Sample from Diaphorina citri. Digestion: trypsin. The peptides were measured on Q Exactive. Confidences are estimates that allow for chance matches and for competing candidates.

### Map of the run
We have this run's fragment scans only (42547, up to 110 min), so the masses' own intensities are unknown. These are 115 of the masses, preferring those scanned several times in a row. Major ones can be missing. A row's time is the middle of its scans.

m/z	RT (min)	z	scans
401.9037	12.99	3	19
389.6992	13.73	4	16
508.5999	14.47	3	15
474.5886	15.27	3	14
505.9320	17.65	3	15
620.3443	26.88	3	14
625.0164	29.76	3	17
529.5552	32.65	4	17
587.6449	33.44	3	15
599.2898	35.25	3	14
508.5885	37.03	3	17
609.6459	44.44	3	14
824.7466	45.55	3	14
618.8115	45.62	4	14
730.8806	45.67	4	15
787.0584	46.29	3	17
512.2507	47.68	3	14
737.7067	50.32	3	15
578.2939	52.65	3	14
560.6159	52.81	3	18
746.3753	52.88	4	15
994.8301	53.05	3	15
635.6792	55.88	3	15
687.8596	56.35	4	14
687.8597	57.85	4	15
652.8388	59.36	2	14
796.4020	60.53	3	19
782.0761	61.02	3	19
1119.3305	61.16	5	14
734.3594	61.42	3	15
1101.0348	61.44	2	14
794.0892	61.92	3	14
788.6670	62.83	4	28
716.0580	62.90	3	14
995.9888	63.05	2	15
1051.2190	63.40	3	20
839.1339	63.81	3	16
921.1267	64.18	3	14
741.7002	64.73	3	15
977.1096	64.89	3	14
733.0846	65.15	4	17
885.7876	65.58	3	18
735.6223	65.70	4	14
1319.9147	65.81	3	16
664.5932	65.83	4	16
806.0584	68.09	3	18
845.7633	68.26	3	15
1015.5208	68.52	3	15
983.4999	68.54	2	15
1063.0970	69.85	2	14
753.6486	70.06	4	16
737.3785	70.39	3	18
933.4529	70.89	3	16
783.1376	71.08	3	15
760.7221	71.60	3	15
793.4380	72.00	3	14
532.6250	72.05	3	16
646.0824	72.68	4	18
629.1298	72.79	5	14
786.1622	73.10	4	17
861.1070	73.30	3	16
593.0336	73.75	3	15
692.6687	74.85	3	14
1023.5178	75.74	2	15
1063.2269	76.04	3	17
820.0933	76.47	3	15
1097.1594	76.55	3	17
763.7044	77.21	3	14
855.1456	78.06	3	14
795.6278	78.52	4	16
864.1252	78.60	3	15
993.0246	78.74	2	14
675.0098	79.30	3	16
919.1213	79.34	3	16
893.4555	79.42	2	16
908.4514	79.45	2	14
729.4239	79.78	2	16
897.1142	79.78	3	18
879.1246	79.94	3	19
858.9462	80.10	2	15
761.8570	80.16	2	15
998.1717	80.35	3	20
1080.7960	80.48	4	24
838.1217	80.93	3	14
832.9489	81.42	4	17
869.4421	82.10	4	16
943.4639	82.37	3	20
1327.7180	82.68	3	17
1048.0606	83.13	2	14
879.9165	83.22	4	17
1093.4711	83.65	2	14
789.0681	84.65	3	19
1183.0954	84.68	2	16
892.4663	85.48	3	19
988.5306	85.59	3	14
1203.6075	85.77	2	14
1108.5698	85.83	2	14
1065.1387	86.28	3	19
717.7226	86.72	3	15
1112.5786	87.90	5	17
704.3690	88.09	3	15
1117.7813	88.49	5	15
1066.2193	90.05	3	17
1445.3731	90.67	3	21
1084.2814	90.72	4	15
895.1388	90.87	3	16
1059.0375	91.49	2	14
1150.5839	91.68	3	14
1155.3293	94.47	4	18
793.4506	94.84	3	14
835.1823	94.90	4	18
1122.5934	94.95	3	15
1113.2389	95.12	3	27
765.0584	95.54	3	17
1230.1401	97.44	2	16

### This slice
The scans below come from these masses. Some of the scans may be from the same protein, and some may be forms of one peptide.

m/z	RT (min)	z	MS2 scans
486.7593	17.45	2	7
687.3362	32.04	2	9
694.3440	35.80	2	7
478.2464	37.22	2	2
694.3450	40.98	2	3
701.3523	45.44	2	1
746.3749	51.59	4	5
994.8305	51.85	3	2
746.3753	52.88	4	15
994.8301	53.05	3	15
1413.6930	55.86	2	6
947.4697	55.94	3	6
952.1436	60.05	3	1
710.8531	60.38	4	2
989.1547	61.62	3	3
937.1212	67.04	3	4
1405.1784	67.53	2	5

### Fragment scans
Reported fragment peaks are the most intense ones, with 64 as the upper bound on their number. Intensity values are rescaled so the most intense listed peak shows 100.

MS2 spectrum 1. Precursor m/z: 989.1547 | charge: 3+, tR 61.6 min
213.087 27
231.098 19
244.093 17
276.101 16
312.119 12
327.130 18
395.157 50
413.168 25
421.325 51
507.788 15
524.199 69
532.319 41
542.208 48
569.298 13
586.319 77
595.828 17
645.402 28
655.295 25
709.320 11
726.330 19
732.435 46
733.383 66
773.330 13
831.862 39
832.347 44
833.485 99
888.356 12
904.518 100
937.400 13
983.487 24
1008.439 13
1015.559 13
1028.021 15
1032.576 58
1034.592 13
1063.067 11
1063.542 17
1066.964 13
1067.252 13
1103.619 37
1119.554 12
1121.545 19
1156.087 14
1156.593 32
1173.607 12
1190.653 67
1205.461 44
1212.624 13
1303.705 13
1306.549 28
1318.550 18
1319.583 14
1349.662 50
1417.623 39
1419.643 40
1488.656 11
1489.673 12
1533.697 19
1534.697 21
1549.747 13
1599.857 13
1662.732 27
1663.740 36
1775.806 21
Marked peaks: 532.319 [y5], 645.402 [y6], 732.435 [y7], 833.485 [y8], 904.518 [y9], 1032.576 [y10], 1103.619 [y11], 1190.653 [y12], 595.828 [y12 2+], 1063.067 [y20 2+], 1156.087 [y22 2+], 1212.624 [y23 2+], 312.119 [b3], 413.168 [b4], 542.208 [b5], 655.295 [b6], 726.330 [b7], 1306.549 [b12], 1419.643 [b13], 1533.697 [b14], 1662.732 [b15], 831.862 [b15 2+], 1775.806 [b16], 1015.559 [y10-NH3], 507.788 [y10-H2O 2+], 1173.607 [y12-NH3], 395.157 [b4-H2O], 524.199 [b5-H2O], 983.487 [precursor-NH3 3+], 213.087 [int ET-H2O], 231.098 [int ET], 244.093 [int NE], 1156.593 [y22 2+ M+1], 1534.697 [b14 M+1], 1663.740 [b15 M+1]
ID: [-17.0265]-QAETELADAHEQLNELSAQATSISAAKR (prob. 0.99)

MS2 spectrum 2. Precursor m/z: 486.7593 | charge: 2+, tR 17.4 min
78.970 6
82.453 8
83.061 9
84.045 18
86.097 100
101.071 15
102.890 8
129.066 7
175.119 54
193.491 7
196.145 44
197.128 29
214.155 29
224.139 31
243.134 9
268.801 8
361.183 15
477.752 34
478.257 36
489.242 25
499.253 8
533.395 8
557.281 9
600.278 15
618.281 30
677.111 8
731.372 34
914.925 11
Marked peaks: 175.119 [y1], 361.183 [y3], 489.242 [y4], 618.281 [y5], 731.372 [y6], 600.278 [y5-H2O], 224.139 [b2-H2O], 101.071 [a1], 214.155 [a2], 477.752 [precursor-H2O 2+], 243.134 [int LE], 84.045 [imm E-H2O], 86.097 [imm L/I], 478.257 [precursor-H2O 2+ M+1]
ID: QLLEQADR (prob. 0.99)

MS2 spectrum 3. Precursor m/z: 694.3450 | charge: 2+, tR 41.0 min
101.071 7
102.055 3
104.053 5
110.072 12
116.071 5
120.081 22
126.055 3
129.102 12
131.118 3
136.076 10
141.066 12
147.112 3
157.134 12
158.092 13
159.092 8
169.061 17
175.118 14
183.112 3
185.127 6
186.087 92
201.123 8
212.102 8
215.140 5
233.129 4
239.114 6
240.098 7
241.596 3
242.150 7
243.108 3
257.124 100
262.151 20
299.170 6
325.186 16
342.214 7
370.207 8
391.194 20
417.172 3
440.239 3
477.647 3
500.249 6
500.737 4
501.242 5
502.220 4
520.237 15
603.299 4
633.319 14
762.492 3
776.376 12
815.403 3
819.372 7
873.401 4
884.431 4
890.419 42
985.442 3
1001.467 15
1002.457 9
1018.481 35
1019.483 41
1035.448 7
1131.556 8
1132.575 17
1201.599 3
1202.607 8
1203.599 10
Marked peaks: 175.118 [y1], 262.151 [y2], 391.194 [y3], 520.237 [y4], 633.319 [y5], 776.376 [y6], 890.419 [y7], 1018.481 [y8], 1131.556 [y9], 1202.607 [y10], 186.087 [b2], 257.124 [b3], 370.207 [b4], 502.220 [y4-H2O], 873.401 [y7-NH3], 1001.467 [y8-NH3], 500.737 [y8-H2O 2+], 169.061 [b2-NH3], 239.114 [b3-H2O], 240.098 [b3-NH3], 158.092 [a2], 342.214 [a4], 157.134 [int AL-CO], 185.127 [int AL], 242.150 [int LQ], 243.108 [int QN], 299.170 [int NAL], 101.071 [imm Q], 102.055 [imm E], 1019.483 [y8 M+1]
ID: ANALQNE[+14.0157]LEESR (prob. 0.90)

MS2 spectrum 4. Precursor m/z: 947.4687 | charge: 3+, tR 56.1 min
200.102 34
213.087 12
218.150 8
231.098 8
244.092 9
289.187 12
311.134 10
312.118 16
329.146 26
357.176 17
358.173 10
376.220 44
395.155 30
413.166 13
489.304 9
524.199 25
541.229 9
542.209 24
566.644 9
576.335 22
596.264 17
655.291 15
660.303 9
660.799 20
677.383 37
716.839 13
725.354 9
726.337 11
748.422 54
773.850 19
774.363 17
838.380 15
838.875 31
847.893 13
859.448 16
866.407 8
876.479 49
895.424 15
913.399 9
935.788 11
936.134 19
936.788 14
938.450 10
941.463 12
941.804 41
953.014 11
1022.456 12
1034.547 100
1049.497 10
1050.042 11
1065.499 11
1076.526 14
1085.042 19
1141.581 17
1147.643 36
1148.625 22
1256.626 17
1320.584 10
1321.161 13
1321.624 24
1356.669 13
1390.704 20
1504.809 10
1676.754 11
Marked peaks: none made
ID: not identified

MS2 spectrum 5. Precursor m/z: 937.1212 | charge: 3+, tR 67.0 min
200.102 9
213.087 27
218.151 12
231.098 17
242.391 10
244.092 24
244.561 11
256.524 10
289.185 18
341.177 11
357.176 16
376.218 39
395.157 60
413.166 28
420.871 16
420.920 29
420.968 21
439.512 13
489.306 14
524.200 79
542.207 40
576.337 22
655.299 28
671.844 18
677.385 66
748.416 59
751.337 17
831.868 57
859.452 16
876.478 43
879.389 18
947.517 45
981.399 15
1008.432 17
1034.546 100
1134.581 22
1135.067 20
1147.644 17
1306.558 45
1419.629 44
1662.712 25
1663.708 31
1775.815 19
Compared with scan 1, this peptide measures about 156.10 Da lighter. Shared peaks include scan 1's b4, b5, b6, b12, b13, b15, b15 2+ and b16. Moved by the same mass: scan 1's y5 to 376.218 (y4 here), y6 to 489.306 (y5 here), y7 to 576.337 (y6 here), y8 to 677.385 (y7 here), y9 to 748.416 (y8 here).
Marked peaks: 218.151 [y2], 289.185 [y3], 376.218 [y4], 489.306 [y5], 576.337 [y6], 677.385 [y7], 748.416 [y8], 876.478 [y9], 947.517 [y10], 1034.546 [y11], 1147.644 [y12], 1134.581 [y22 2+], 413.166 [b4], 542.207 [b5], 655.299 [b6], 1306.558 [b12], 1419.629 [b13], 1662.712 [b15], 831.868 [b15 2+], 1775.815 [b16], 859.452 [y9-NH3], 395.157 [b4-H2O], 524.200 [b5-H2O], 879.389 [b16-H2O 2+], 200.102 [int AQ], 213.087 [int ET-H2O], 231.098 [int ET], 244.092 [int NE], 357.176 [int LNE], 1663.708 [b15 M+1]
ID: [-17.0265]-QAETELADAHEQLNELSAQATSISAAK (prob. 0.99)

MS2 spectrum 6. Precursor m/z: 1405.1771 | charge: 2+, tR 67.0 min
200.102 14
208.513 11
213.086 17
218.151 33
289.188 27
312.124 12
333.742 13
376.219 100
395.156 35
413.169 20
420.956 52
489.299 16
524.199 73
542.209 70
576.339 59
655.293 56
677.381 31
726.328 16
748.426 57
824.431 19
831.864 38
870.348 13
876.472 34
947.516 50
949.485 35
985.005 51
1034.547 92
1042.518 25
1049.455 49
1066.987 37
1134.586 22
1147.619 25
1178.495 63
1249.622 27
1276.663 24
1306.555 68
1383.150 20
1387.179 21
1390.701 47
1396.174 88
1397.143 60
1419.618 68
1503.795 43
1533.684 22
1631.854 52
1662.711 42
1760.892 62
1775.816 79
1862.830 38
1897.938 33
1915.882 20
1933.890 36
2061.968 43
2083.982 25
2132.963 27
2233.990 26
The same neutral mass as scan 5, at another charge and at about the same time. The peaks in common include that scan's y6, y7, y8, y9, y10, y11, y12 and y22 2+.
Marked peaks: 218.151 [y2], 289.188 [y3], 376.219 [y4], 489.299 [y5], 576.339 [y6], 677.381 [y7], 748.426 [y8], 876.472 [y9], 947.516 [y10], 1034.547 [y11], 1147.619 [y12], 1276.663 [y13], 1390.701 [y14], 1503.795 [y15], 1631.854 [y16], 1760.892 [y17], 1897.938 [y18], 949.485 [y18 2+], 985.005 [y19 2+], 1042.518 [y20 2+], 1134.586 [y22 2+], 1249.622 [y24 2+], 312.124 [b3], 413.169 [b4], 542.209 [b5], 655.293 [b6], 726.328 [b7], 1049.455 [b10], 1178.495 [b11], 1306.555 [b12], 1419.618 [b13], 1533.684 [b14], 1662.711 [b15], 831.864 [b15 2+], 1775.816 [b16], 1862.830 [b17], 1933.890 [b18], 2061.968 [b19], 2132.963 [b20], 1066.987 [b20 2+], 2233.990 [b21], 395.156 [b4-H2O], 524.199 [b5-H2O], 1915.882 [b18-H2O], 1396.174 [precursor-H2O 2+], 200.102 [int AQ]
ID: [-17.0265]-QAETELADAHEQLNELSAQATSISAAK (prob. 0.99)

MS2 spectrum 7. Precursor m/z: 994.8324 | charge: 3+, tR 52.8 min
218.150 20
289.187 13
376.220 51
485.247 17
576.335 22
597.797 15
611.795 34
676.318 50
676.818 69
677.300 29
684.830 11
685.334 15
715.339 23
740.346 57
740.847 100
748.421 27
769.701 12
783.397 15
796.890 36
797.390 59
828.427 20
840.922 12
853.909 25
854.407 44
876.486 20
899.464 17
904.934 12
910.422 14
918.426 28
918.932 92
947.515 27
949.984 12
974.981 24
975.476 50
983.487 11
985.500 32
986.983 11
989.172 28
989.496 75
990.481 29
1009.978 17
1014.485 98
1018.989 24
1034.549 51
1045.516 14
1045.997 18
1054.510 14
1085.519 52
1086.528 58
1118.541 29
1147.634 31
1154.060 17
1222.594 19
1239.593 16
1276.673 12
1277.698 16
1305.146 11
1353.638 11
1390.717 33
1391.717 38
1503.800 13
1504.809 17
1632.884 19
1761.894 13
Against scan 5, this peptide measures about 173.13 Da heavier. The peaks in common include scan 5's y3, y4, y6, y8, y9, y10, y11 and y12. Shifted by that mass, divided by the ion's charge: that scan's b5 to 715.339 (b6 here), b6 to 828.427 (b7 here), b15 2+ to 918.426 (b16 2+ here).
Marked peaks: 218.150 [y2], 289.187 [y3], 376.220 [y4], 576.335 [y6], 748.421 [y8], 876.486 [y9], 947.515 [y10], 1034.549 [y11], 1147.634 [y12], 1276.673 [y13], 1390.717 [y14], 1503.800 [y15], 485.247 [b4], 715.339 [b6], 828.427 [b7], 899.464 [b8], 1014.485 [b9], 1085.519 [b10], 1222.594 [b11], 611.795 [b11 2+], 676.318 [b12 2+], 740.346 [b13 2+], 796.890 [b14 2+], 853.909 [b15 2+], 918.426 [b16 2+], 974.981 [b17 2+], 1305.146 [y25-H2O 2+], 1009.978 [b18-NH3 2+], 676.818 [b12 2+ M+1], 740.847 [b13 2+ M+1], 797.390 [b14 2+ M+1], 854.407 [b15 2+ M+1], 975.476 [b17 2+ M+1], 1086.528 [b10 M+1], 1391.717 [y14 M+1], 1504.809 [y15 M+1]
ID: RQAETELADAHEQLNELSAQATSISAAK (prob. 0.99)

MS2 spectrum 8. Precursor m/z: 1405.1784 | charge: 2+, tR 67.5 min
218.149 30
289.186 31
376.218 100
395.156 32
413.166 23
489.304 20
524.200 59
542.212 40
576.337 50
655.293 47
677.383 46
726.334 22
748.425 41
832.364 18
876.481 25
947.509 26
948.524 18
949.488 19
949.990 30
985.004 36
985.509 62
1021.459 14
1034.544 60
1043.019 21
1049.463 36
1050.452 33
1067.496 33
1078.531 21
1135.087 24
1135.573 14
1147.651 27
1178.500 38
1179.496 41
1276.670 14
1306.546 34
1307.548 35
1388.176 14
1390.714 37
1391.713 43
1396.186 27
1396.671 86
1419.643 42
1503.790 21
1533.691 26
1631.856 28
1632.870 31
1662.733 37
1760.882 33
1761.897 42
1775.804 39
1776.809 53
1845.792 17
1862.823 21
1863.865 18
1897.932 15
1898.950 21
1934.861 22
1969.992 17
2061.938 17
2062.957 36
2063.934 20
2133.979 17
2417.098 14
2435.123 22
The same neutral mass as scan 5, in a different charge state and at about the same time. Recurring here: that scan's y5, y6, y7, y8, y9, y10, y11 and y12.
Marked peaks: 218.149 [y2], 289.186 [y3], 376.218 [y4], 489.304 [y5], 576.337 [y6], 677.383 [y7], 748.425 [y8], 876.481 [y9], 947.509 [y10], 1034.544 [y11], 1147.651 [y12], 1276.670 [y13], 1390.714 [y14], 1503.790 [y15], 1631.856 [y16], 1760.882 [y17], 1897.932 [y18], 949.488 [y18 2+], 985.004 [y19 2+], 413.166 [b4], 542.212 [b5], 655.293 [b6], 726.334 [b7], 1049.463 [b10], 1178.500 [b11], 1306.546 [b12], 1419.643 [b13], 1533.691 [b14], 1662.733 [b15], 1775.804 [b16], 1862.823 [b17], 2061.938 [b19], 395.156 [b4-H2O], 524.200 [b5-H2O], 1845.792 [b17-NH3], 2417.098 [b23-NH3], 1021.459 [a10], 1396.186 [precursor-H2O 2+], 1396.671 [precursor-NH3 2+], 949.990 [y18 2+ M+1], 985.509 [y19 2+ M+1], 1179.496 [b11 M+1], 1307.548 [b12 M+1], 1391.713 [y14 M+1], 1632.870 [y16 M+1], 1761.897 [y17 M+1], 1776.809 [b16 M+1], 1898.950 [y18 M+1], 2062.957 [b19 M+1]
ID: [-17.0265]-QAETELADAHEQLNELSAQATSISAAK (prob. 0.99)

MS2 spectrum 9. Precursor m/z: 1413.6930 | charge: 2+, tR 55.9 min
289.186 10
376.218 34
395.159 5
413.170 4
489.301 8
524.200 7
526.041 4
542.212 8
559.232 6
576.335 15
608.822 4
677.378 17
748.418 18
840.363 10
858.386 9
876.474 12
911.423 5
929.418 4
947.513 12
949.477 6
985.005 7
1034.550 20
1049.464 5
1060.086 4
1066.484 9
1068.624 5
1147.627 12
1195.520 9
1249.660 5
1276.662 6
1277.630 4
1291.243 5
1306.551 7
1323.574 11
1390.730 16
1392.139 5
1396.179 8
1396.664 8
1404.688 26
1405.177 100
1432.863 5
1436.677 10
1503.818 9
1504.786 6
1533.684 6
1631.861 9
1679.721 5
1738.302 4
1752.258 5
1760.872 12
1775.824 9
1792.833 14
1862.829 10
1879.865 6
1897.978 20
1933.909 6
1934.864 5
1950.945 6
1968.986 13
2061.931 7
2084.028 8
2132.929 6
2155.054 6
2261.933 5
Against scan 8, this peptide measures about 17.03 Da heavier. The peaks in common include scan 8's y12, y13, y14, y15, y16, y17, y18 2+ and y19 2+. Shifted by that mass: scan 8's b5 to 559.232, b10 to 1066.484, b11 to 1195.520, b12 to 1323.574, b13 to 1436.677.
Marked peaks: 289.186 [y3], 376.218 [y4], 489.301 [y5], 576.335 [y6], 677.378 [y7], 748.418 [y8], 876.474 [y9], 947.513 [y10], 1034.550 [y11], 1147.627 [y12], 1276.662 [y13], 1390.730 [y14], 1503.818 [y15], 1631.861 [y16], 1760.872 [y17], 1897.978 [y18], 949.477 [y18 2+], 1968.986 [y19], 985.005 [y19 2+], 2084.028 [y20], 2155.054 [y21], 559.232 [b5], 858.386 [b8], 929.418 [b9], 1066.484 [b10], 1195.520 [b11], 1323.574 [b12], 1436.677 [b13], 1679.721 [b15], 840.363 [b15 2+], 1792.833 [b16], 1879.865 [b17], 413.170 [b4-NH3], 542.212 [b5-NH3], 911.423 [b9-H2O], 1049.464 [b10-NH3], 1306.551 [b12-NH3], 1533.684 [b14-NH3], 1775.824 [b16-NH3], 1862.829 [b17-NH3], 1933.909 [b18-NH3], 2061.931 [b19-NH3], 1404.688 [precursor-H2O 2+], 1405.177 [precursor-NH3 2+]
ID: QAETELADAHEQLNELSAQATSISAAK (prob. 0.99)

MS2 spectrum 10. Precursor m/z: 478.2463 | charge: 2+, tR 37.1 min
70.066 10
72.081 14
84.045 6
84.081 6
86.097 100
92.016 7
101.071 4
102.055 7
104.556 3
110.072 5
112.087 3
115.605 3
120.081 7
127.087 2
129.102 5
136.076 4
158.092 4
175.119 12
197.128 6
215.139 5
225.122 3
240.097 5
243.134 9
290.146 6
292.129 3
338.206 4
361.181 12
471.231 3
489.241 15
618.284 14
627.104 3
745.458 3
Compared with scan 2, this peptide measures about 17.03 Da lighter. Shared peaks include that scan's y1, y3, y4 and y5.
Marked peaks: 175.119 [y1], 290.146 [y2], 361.181 [y3], 489.241 [y4], 618.284 [y5], 225.122 [b2], 338.206 [b3], 158.092 [y1-NH3], 471.231 [y4-H2O], 84.045 [a1], 197.128 [a2], 215.139 [int LE-CO], 243.134 [int LE], 86.097 [imm L/I], 101.071 [imm Q], 102.055 [imm E], 112.087 [imm R-NH3]
ID: [-17.0265]-QLLEQADR (prob. 0.99)

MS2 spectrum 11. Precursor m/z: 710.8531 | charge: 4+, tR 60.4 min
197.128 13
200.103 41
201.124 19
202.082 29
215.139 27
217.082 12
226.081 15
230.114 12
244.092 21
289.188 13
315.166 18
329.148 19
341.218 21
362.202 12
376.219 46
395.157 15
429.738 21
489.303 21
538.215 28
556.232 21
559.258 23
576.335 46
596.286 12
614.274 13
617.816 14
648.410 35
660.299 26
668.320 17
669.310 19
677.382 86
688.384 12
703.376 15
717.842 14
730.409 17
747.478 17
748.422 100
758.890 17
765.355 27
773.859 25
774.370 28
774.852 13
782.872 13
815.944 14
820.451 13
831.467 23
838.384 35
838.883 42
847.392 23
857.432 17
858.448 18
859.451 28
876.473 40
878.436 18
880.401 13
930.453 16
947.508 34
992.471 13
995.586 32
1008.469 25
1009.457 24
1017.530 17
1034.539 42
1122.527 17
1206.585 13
Relative to scan 9, this peptide measures about 14.01 Da heavier. The peaks in common include scan 9's y4, y5, y6, y7, y8, y9, y10 and y11.
Marked peaks: 289.188 [y3], 376.219 [y4], 489.303 [y5], 576.335 [y6], 677.382 [y7], 748.422 [y8], 876.473 [y9], 947.508 [y10], 1034.539 [y11], 200.103 [b2], 329.148 [b3], 669.310 [b12 2+], 782.872 [b14 2+], 847.392 [b15 2+], 201.124 [y2-NH3], 730.409 [y8-H2O], 859.451 [y9-NH3], 429.738 [y9-H2O 2+], 1017.530 [y11-NH3], 556.232 [b5-NH3], 668.320 [b6-H2O], 660.299 [b12-H2O 2+], 773.859 [b14-H2O 2+], 838.384 [b15-H2O 2+], 838.883 [b15-NH3 2+], 226.081 [int NE-H2O], 230.114 [int SAA], 244.092 [int NE]
ID: QAETE[+14.0157]LADAHEQLNELSAQATSISAAK (prob. 0.60); else QAE[+14.0157]TELADAHEQLNELSAQATSISAAK (prob. 0.20); else anything else (prob. 0.20)
The fragments leave the site open.

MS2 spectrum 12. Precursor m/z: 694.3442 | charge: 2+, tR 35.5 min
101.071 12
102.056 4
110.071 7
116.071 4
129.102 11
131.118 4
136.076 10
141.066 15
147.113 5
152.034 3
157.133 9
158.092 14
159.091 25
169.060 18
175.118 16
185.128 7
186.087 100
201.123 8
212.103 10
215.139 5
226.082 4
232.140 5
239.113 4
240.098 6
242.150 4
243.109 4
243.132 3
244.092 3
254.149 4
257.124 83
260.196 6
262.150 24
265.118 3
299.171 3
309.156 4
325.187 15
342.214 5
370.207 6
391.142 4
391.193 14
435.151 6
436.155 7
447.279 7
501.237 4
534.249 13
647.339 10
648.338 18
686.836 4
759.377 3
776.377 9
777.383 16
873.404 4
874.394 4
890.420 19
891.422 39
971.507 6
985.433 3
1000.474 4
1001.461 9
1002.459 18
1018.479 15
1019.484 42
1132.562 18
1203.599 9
The same precursor as scan 3, but 6 min earlier. A modification may sit on another residue here, which would move the fragments between the two sites. The peaks in common include that scan's b3, b4, y1, y2, y3, y6, y7 and y8.
Marked peaks: 175.118 [y1], 262.150 [y2], 391.193 [y3], 534.249 [y4], 647.339 [y5], 776.377 [y6], 890.420 [y7], 1018.479 [y8], 186.087 [b2], 257.124 [b3], 370.207 [b4], 1000.474 [y8-H2O], 1001.461 [y8-NH3], 169.060 [b2-NH3], 239.113 [b3-H2O], 240.098 [b3-NH3], 158.092 [a2], 342.214 [a4], 157.133 [int AL-CO], 185.128 [int AL], 215.139 [int EL-CO], 226.082 [int NE-H2O], 242.150 [int LQ], 243.109 [int QN], 243.132 [int EL], 244.092 [int NE], 299.171 [int NAL], 101.071 [imm Q], 102.056 [imm E]
ID: ANALQNELE[+14.0157]ESR (prob. 0.90)

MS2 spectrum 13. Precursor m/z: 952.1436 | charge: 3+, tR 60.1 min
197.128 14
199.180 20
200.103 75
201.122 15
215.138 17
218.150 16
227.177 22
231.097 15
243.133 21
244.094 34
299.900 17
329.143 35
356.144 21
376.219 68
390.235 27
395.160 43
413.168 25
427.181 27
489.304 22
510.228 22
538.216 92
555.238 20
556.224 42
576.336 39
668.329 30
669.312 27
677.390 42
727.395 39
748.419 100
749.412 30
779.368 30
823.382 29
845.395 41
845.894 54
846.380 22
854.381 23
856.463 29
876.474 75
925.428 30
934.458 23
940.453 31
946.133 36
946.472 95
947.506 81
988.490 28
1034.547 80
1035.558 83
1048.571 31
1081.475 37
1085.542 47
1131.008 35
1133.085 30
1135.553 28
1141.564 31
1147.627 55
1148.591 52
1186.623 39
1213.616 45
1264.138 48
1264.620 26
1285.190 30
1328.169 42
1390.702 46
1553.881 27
Marked peaks: none made
ID: no peptide assigned

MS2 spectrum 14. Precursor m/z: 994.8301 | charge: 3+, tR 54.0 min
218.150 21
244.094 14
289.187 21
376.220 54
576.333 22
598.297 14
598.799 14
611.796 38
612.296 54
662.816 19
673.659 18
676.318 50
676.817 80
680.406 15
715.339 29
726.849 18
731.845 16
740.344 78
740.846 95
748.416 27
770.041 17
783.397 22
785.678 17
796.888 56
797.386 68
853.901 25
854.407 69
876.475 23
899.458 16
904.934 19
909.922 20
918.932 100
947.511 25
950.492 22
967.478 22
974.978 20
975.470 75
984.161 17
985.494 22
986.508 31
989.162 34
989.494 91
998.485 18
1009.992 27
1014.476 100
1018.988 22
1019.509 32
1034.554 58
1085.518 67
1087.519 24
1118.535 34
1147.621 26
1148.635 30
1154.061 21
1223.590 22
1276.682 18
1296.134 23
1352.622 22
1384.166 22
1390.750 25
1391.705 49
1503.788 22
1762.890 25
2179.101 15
Same precursor as scan 7. The peaks in common include that scan's y6, y8, y9, y10, y11, y12, y13 and y15.
Marked peaks: 218.150 [y2], 289.187 [y3], 376.220 [y4], 576.333 [y6], 748.416 [y8], 876.475 [y9], 947.511 [y10], 1034.554 [y11], 1147.621 [y12], 1276.682 [y13], 1503.788 [y15], 715.339 [b6], 899.458 [b8], 1014.476 [b9], 1085.518 [b10], 611.796 [b11 2+], 676.318 [b12 2+], 740.344 [b13 2+], 796.888 [b14 2+], 853.901 [b15 2+], 974.978 [b17 2+], 731.845 [b13-NH3 2+], 909.922 [b16-NH3 2+], 1009.992 [b18-NH3 2+], 989.162 [precursor-NH3 3+], 244.094 [int NE], 612.296 [b11 2+ M+1], 676.817 [b12 2+ M+1], 740.846 [b13 2+ M+1], 797.386 [b14 2+ M+1], 989.494 [precursor-NH3 3+ M+1]
ID: RQAETELADAHEQLNELSAQATSISAAK (prob. 0.99)

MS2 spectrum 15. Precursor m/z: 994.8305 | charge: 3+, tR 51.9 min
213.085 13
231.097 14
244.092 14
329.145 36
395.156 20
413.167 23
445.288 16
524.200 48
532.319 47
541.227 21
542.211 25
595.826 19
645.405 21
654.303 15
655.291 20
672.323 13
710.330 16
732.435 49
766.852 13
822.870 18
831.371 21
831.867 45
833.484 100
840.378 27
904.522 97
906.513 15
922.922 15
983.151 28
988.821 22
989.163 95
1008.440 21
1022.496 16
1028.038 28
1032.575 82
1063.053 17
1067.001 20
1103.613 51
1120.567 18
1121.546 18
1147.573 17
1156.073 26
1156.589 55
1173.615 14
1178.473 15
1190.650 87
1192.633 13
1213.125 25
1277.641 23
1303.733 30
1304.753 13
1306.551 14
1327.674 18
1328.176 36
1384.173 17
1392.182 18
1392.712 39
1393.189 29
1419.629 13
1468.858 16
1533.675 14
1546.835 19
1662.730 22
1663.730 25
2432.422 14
Against scan 1, this peptide measures about 17.03 Da heavier. The peaks in common include that scan's y8, y9, y10, y11, y12, y12 2+, y20 2+ and y22 2+. Moved by the same mass, divided by the ion's charge: that scan's b3 to 329.145, b6 to 672.323, b15 2+ to 840.378.
Marked peaks: 445.288 [y4], 532.319 [y5], 645.405 [y6], 732.435 [y7], 833.484 [y8], 904.522 [y9], 1032.575 [y10], 1103.613 [y11], 1190.650 [y12], 595.826 [y12 2+], 1303.733 [y13], 1063.053 [y20 2+], 1120.567 [y21 2+], 1156.073 [y22 2+], 1327.674 [y25 2+], 1392.182 [y26 2+], 329.145 [b3], 672.323 [b6], 840.378 [b15 2+], 1173.615 [y12-NH3], 1147.573 [y22-NH3 2+], 413.167 [b4-NH3], 541.227 [b5-H2O], 542.211 [b5-NH3], 654.303 [b6-H2O], 655.291 [b6-NH3], 1306.551 [b12-NH3], 1419.629 [b13-NH3], 710.330 [b13-NH3 2+], 1533.675 [b14-NH3], 766.852 [b14-H2O 2+], 1662.730 [b15-NH3], 831.371 [b15-H2O 2+], 831.867 [b15-NH3 2+], 1067.001 [b20-NH3 2+], 988.821 [precursor-H2O 3+], 989.163 [precursor-NH3 3+], 213.085 [int ET-H2O], 231.097 [int ET], 244.092 [int NE], 1328.176 [y25 2+ M+1], 1663.730 [b15-NH3 M+1]
ID: QAETELADAHEQLNELSAQATSISAAKR (prob. 0.99)

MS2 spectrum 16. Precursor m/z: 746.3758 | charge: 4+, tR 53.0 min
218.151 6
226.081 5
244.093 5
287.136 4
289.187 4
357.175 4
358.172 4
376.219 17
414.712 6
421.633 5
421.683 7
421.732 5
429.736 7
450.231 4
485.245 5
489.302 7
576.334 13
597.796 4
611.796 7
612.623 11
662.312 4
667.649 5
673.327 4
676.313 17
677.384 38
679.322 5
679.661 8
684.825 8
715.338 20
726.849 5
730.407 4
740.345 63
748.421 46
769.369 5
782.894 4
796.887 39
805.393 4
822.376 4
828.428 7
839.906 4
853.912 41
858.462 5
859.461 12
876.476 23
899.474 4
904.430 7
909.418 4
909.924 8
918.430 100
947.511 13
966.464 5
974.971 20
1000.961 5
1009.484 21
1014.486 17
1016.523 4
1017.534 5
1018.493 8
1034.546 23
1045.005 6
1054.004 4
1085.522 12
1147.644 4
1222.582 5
The same neutral mass as scan 7, in a different charge state and at about the same time. Recurring here: scan 7's y3, y4, y6, y8, y9, y10, y11 and y12.
Marked peaks: 218.151 [y2], 289.187 [y3], 376.219 [y4], 489.302 [y5], 576.334 [y6], 677.384 [y7], 748.421 [y8], 876.476 [y9], 947.511 [y10], 1034.546 [y11], 1147.644 [y12], 485.245 [b4], 715.338 [b6], 358.172 [b6 2+], 828.428 [b7], 414.712 [b7 2+], 450.231 [b8 2+], 1014.486 [b9], 1085.522 [b10], 1222.582 [b11], 611.796 [b11 2+], 676.313 [b12 2+], 740.345 [b13 2+], 796.887 [b14 2+], 853.912 [b15 2+], 918.430 [b16 2+], 612.623 [b16 3+], 974.971 [b17 2+], 1018.493 [b18 2+], 679.322 [b18 3+], 1054.004 [b19 2+], 769.369 [b21 3+], 730.407 [y8-H2O], 858.462 [y9-H2O], 859.461 [y9-NH3], 429.736 [y9-H2O 2+], 1016.523 [y11-H2O], 1017.534 [y11-NH3], 909.418 [b16-H2O 2+], 909.924 [b16-NH3 2+], 966.464 [b17-NH3 2+], 1009.484 [b18-H2O 2+], 1045.005 [b19-H2O 2+], 226.081 [int NE-H2O], 244.093 [int NE], 287.136 [int SAQ], 357.175 [int LNE], 679.661 [b18 3+ M+1]
ID: RQAETELADAHEQLNELSAQATSISAAK (prob. 0.99)

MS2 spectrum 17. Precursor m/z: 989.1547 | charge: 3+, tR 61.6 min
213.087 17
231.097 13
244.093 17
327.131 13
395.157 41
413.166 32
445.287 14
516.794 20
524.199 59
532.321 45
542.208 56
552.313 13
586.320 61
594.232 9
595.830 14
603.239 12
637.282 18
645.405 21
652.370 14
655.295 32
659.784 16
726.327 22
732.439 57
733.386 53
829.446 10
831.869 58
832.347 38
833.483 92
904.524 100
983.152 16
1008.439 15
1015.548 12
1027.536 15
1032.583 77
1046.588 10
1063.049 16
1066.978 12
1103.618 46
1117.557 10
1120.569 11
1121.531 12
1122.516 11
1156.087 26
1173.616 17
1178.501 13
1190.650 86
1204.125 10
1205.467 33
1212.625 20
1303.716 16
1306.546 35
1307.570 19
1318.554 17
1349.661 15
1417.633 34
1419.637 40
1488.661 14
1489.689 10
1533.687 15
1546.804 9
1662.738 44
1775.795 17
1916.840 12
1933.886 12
The same precursor as scan 1 and at about the same time. The peaks in common include scan 1's y9, y10, y11, y12, y12 2+, y20 2+, y22 2+ and y23 2+.
Marked peaks: 445.287 [y4], 532.321 [y5], 645.405 [y6], 732.439 [y7], 833.483 [y8], 904.524 [y9], 1032.583 [y10], 516.794 [y10 2+], 1103.618 [y11], 552.313 [y11 2+], 1190.650 [y12], 595.830 [y12 2+], 652.370 [y13 2+], 1546.804 [y15], 1027.536 [y19 2+], 1063.049 [y20 2+], 1120.569 [y21 2+], 1156.087 [y22 2+], 1212.625 [y23 2+], 413.166 [b4], 542.208 [b5], 655.295 [b6], 726.327 [b7], 1178.501 [b11], 1306.546 [b12], 1419.637 [b13], 1533.687 [b14], 1662.738 [b15], 831.869 [b15 2+], 1775.795 [b16], 1933.886 [b18], 1066.978 [b20 2+], 1015.548 [y10-NH3], 1173.616 [y12-NH3], 1204.125 [y23-NH3 2+], 395.157 [b4-H2O], 524.199 [b5-H2O], 637.282 [b6-H2O], 1916.840 [b18-NH3], 983.152 [precursor-H2O 3+], 213.087 [int ET-H2O], 231.097 [int ET], 244.093 [int NE]
ID: [-17.0265]-QAETELADAHEQLNELSAQATSISAAKR (prob. 0.99)

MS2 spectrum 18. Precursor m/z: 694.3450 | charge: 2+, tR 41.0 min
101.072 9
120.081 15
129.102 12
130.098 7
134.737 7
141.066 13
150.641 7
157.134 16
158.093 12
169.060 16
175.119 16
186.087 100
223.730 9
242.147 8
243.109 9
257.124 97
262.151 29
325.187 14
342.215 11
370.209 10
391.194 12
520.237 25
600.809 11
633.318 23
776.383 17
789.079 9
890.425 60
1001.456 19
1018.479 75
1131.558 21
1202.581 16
Same precursor as scan 3 and at about the same time. Shared peaks include scan 3's y3, y4, y5, y6, y7, y8, y9 and y10.
Marked peaks: 175.119 [y1], 262.151 [y2], 391.194 [y3], 520.237 [y4], 633.318 [y5], 776.383 [y6], 890.425 [y7], 1018.479 [y8], 1131.558 [y9], 1202.581 [y10], 186.087 [b2], 257.124 [b3], 370.209 [b4], 1001.456 [y8-NH3], 169.060 [b2-NH3], 158.093 [a2], 342.215 [a4], 243.109 [int QN], 101.072 [imm Q]
ID: ANALQNE[+14.0157]LEESR (prob. 0.90)

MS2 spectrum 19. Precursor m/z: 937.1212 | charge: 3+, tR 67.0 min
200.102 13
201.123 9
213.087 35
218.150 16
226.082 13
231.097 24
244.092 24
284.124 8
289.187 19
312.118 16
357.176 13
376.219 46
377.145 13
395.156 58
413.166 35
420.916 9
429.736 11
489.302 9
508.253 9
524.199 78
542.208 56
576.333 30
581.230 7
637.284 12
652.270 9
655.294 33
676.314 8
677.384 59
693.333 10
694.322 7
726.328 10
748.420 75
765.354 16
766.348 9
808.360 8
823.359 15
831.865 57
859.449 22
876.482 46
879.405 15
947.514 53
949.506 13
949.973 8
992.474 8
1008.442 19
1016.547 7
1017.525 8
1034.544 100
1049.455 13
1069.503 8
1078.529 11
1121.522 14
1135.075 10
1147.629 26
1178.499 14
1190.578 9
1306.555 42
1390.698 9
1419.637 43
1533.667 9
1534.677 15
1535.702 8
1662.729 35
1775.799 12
Same precursor as scan 5 and at about the same time. The peaks in common include that scan's y5, y6, y7, y8, y9, y10, y11 and y12.
Marked peaks: 218.150 [y2], 289.187 [y3], 376.219 [y4], 489.302 [y5], 576.333 [y6], 677.384 [y7], 748.420 [y8], 876.482 [y9], 947.514 [y10], 1034.544 [y11], 1147.629 [y12], 1390.698 [y14], 312.118 [b3], 413.166 [b4], 542.208 [b5], 655.294 [b6], 726.328 [b7], 1049.455 [b10], 1178.499 [b11], 1306.555 [b12], 1419.637 [b13], 1533.667 [b14], 1662.729 [b15], 831.865 [b15 2+], 1775.799 [b16], 201.123 [y2-NH3], 859.449 [y9-NH3], 429.736 [y9-H2O 2+], 1016.547 [y11-H2O], 1017.525 [y11-NH3], 1190.578 [y23-NH3 2+], 395.156 [b4-H2O], 524.199 [b5-H2O], 637.284 [b6-H2O], 581.230 [b11-NH3 2+], 879.405 [b16-H2O 2+], 284.124 [a3], 200.102 [int AQ], 213.087 [int ET-H2O], 226.082 [int NE-H2O], 231.097 [int ET], 244.092 [int NE], 357.176 [int LNE], 508.253 [int HEQL], 1534.677 [b14 M+1]
ID: [-17.0265]-QAETELADAHEQLNELSAQATSISAAK (prob. 0.99)

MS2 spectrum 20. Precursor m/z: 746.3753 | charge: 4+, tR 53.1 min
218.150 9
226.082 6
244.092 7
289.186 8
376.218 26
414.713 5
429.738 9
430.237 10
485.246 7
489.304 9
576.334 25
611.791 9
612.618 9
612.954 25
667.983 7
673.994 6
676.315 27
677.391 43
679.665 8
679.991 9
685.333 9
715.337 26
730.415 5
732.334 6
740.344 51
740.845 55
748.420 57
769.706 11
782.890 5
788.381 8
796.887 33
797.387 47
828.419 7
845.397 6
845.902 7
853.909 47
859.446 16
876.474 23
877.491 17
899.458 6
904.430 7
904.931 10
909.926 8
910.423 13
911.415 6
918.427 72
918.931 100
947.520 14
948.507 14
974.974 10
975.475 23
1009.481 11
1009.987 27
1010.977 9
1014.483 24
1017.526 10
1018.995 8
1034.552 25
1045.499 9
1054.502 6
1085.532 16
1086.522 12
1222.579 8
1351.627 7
The same precursor as scan 16 and at about the same time. The peaks in common include scan 16's y4, y5, y6, y7, y8, y9, y10 and y11.
Marked peaks: 218.150 [y2], 289.186 [y3], 376.218 [y4], 489.304 [y5], 576.334 [y6], 677.391 [y7], 748.420 [y8], 876.474 [y9], 947.520 [y10], 1034.552 [y11], 485.246 [b4], 715.337 [b6], 828.419 [b7], 414.713 [b7 2+], 899.458 [b8], 1014.483 [b9], 1085.532 [b10], 1222.579 [b11], 611.791 [b11 2+], 1351.627 [b12], 676.315 [b12 2+], 740.344 [b13 2+], 796.887 [b14 2+], 853.909 [b15 2+], 918.427 [b16 2+], 612.618 [b16 3+], 974.974 [b17 2+], 730.415 [y8-H2O], 859.446 [y9-NH3], 429.738 [y9-H2O 2+], 1017.526 [y11-NH3], 788.381 [b14-NH3 2+], 845.397 [b15-NH3 2+], 909.926 [b16-NH3 2+], 1009.481 [b18-H2O 2+], 1045.499 [b19-NH3 2+], 226.082 [int NE-H2O], 244.092 [int NE], 430.237 [y9-H2O 2+ M+1], 740.845 [b13 2+ M+1], 797.387 [b14 2+ M+1], 845.902 [b15-NH3 2+ M+1], 910.423 [b16-NH3 2+ M+1], 918.931 [b16 2+ M+1], 975.475 [b17 2+ M+1]
ID: RQAETELADAHEQLNELSAQATSISAAK (prob. 0.99)

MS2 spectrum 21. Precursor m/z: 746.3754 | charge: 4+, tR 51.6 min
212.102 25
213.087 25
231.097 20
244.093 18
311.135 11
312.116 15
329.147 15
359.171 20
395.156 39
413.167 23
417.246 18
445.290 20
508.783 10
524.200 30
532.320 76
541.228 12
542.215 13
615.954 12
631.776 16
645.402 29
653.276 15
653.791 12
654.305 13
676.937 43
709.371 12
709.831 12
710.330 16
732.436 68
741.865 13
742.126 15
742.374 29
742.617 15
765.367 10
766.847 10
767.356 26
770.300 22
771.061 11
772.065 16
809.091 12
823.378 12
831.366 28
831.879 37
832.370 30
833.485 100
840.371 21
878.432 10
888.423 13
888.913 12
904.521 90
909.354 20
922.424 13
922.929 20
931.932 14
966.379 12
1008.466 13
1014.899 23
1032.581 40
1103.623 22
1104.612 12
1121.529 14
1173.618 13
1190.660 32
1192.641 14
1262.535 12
Same neutral mass as scan 15, at another charge and at about the same time. Shared peaks include scan 15's y5, y6, y7, y8, y9, y10, y11 and y12.
Marked peaks: 445.290 [y4], 532.320 [y5], 645.402 [y6], 732.436 [y7], 833.485 [y8], 417.246 [y8 2+], 904.521 [y9], 1032.581 [y10], 1103.623 [y11], 1190.660 [y12], 771.061 [y22 3+], 329.147 [b3], 1173.618 [y12-NH3], 311.135 [b3-H2O], 312.116 [b3-NH3], 413.167 [b4-NH3], 541.228 [b5-H2O], 542.215 [b5-NH3], 654.305 [b6-H2O], 709.831 [b13-H2O 2+], 710.330 [b13-NH3 2+], 766.847 [b14-H2O 2+], 931.932 [b17-NH3 2+], 742.126 [precursor-NH3 4+], 213.087 [int ET-H2O], 231.097 [int ET], 244.093 [int NE], 742.374 [precursor-NH3 4+ M+1]
ID: QAETELADAHEQLNELSAQATSISAAKR (prob. 0.90)

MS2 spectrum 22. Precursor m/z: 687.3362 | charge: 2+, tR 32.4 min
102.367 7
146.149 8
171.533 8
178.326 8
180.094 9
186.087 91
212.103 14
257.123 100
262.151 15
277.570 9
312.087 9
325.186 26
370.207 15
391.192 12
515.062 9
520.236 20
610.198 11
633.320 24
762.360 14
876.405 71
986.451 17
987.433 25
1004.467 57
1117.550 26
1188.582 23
Compared with scan 12, the neutral mass is about 14.02 Da lighter. The peaks in common include scan 12's b2, b3, b4, y2 and y3. Moved by the same mass: that scan's y4 to 520.236, y5 to 633.320, y6 to 762.360, y7 to 876.405, y8 to 1004.467.
Marked peaks: 262.151 [y2], 391.192 [y3], 520.236 [y4], 633.320 [y5], 762.360 [y6], 876.405 [y7], 1004.467 [y8], 1117.550 [y9], 1188.582 [y10], 186.087 [b2], 257.123 [b3], 370.207 [b4], 986.451 [y8-H2O], 987.433 [y8-NH3]
ID: ANALQNELEESR (prob. 0.99)

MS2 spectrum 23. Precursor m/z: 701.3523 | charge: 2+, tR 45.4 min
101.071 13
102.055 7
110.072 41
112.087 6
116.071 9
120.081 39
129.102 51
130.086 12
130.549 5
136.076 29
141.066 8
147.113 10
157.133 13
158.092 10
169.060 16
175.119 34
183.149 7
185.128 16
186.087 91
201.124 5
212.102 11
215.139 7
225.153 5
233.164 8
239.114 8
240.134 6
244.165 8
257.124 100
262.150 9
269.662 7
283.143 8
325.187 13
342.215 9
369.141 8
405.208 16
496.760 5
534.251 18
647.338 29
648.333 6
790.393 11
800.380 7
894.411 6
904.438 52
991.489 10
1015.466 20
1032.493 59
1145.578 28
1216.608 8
Compared with scan 3, the neutral mass is about 14.01 Da heavier. Shared peaks include that scan's b2, b3, y1 and y2. Moved by the same mass: scan 3's y3 to 405.208, y4 to 534.251, y5 to 647.338, y6 to 790.393, y7 to 904.438.
Marked peaks: 175.119 [y1], 262.150 [y2], 405.208 [y3], 534.251 [y4], 647.338 [y5], 790.393 [y6], 904.438 [y7], 1032.493 [y8], 1145.578 [y9], 1216.608 [y10], 186.087 [b2], 257.124 [b3], 1015.466 [y8-NH3], 169.060 [b2-NH3], 239.114 [b3-H2O], 158.092 [a2], 157.133 [int AL-CO], 185.128 [int AL], 101.071 [imm Q], 102.055 [imm E], 112.087 [imm R-NH3]
ID: ANALQNE[+14.0157]LEE[+14.0157]SR (prob. 0.85); else anything else (prob. 0.15)

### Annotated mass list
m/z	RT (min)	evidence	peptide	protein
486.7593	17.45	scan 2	QLLEQADR	Myosin heavy chain, muscle-like (A0A3Q0IZQ4)
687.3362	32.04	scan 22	ANALQNELEESR	Myosin heavy chain, muscle-like (A0A3Q0IZQ4)
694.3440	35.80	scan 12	ANALQNELE[+14.0157]ESR	Myosin heavy chain, muscle-like (A0A3Q0IZQ4)
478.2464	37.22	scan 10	[-17.0265]-QLLEQADR	Myosin heavy chain, muscle-like (A0A3Q0IZQ4)
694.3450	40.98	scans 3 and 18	ANALQNE[+14.0157]LEESR	Myosin heavy chain, muscle-like (A0A3Q0IZQ4)
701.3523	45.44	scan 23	ANALQNE[+14.0157]LEE[+14.0157]SR	Myosin heavy chain, muscle-like (A0A3Q0IZQ4)
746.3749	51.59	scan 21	QAETELADAHEQLNELSAQATSISAAKR	Myosin heavy chain, muscle-like (A0A3Q0IZQ4)
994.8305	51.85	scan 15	QAETELADAHEQLNELSAQATSISAAKR	Myosin heavy chain, muscle-like (A0A3Q0IZQ4)
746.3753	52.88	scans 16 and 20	RQAETELADAHEQLNELSAQATSISAAK	Myosin heavy chain, muscle-like (A0A3Q0IZQ4)
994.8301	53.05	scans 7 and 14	RQAETELADAHEQLNELSAQATSISAAK	Myosin heavy chain, muscle-like (A0A3Q0IZQ4)
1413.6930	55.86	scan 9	QAETELADAHEQLNELSAQATSISAAK	Myosin heavy chain, muscle-like (A0A3Q0IZQ4)
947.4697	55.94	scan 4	unknown	-
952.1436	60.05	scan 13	unknown	-
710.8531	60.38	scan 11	QAETE[+14.0157]LADAHEQLNELSAQATSISAAK (uncertain)	Myosin heavy chain, muscle-like (A0A3Q0IZQ4), if the peptide is right
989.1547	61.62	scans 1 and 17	[-17.0265]-QAETELADAHEQLNELSAQATSISAAKR	Myosin heavy chain, muscle-like (A0A3Q0IZQ4)
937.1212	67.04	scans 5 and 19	[-17.0265]-QAETELADAHEQLNELSAQATSISAAK	Myosin heavy chain, muscle-like (A0A3Q0IZQ4)
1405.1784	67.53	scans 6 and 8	[-17.0265]-QAETELADAHEQLNELSAQATSISAAK	Myosin heavy chain, muscle-like (A0A3Q0IZQ4)

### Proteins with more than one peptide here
- Scans 1, 2, 3, 5, 6, 7, 8, 9, 10, 12, 14, 15, 16, 17, 18, 19, 20, 21, 22 and 23: 5 peptides of Myosin heavy chain, muscle-like (LOC103512418, A0A3Q0IZQ4). These scans cover residues 945-964 and 967-995 of its 1228 residues. Scan 11 may belong here too.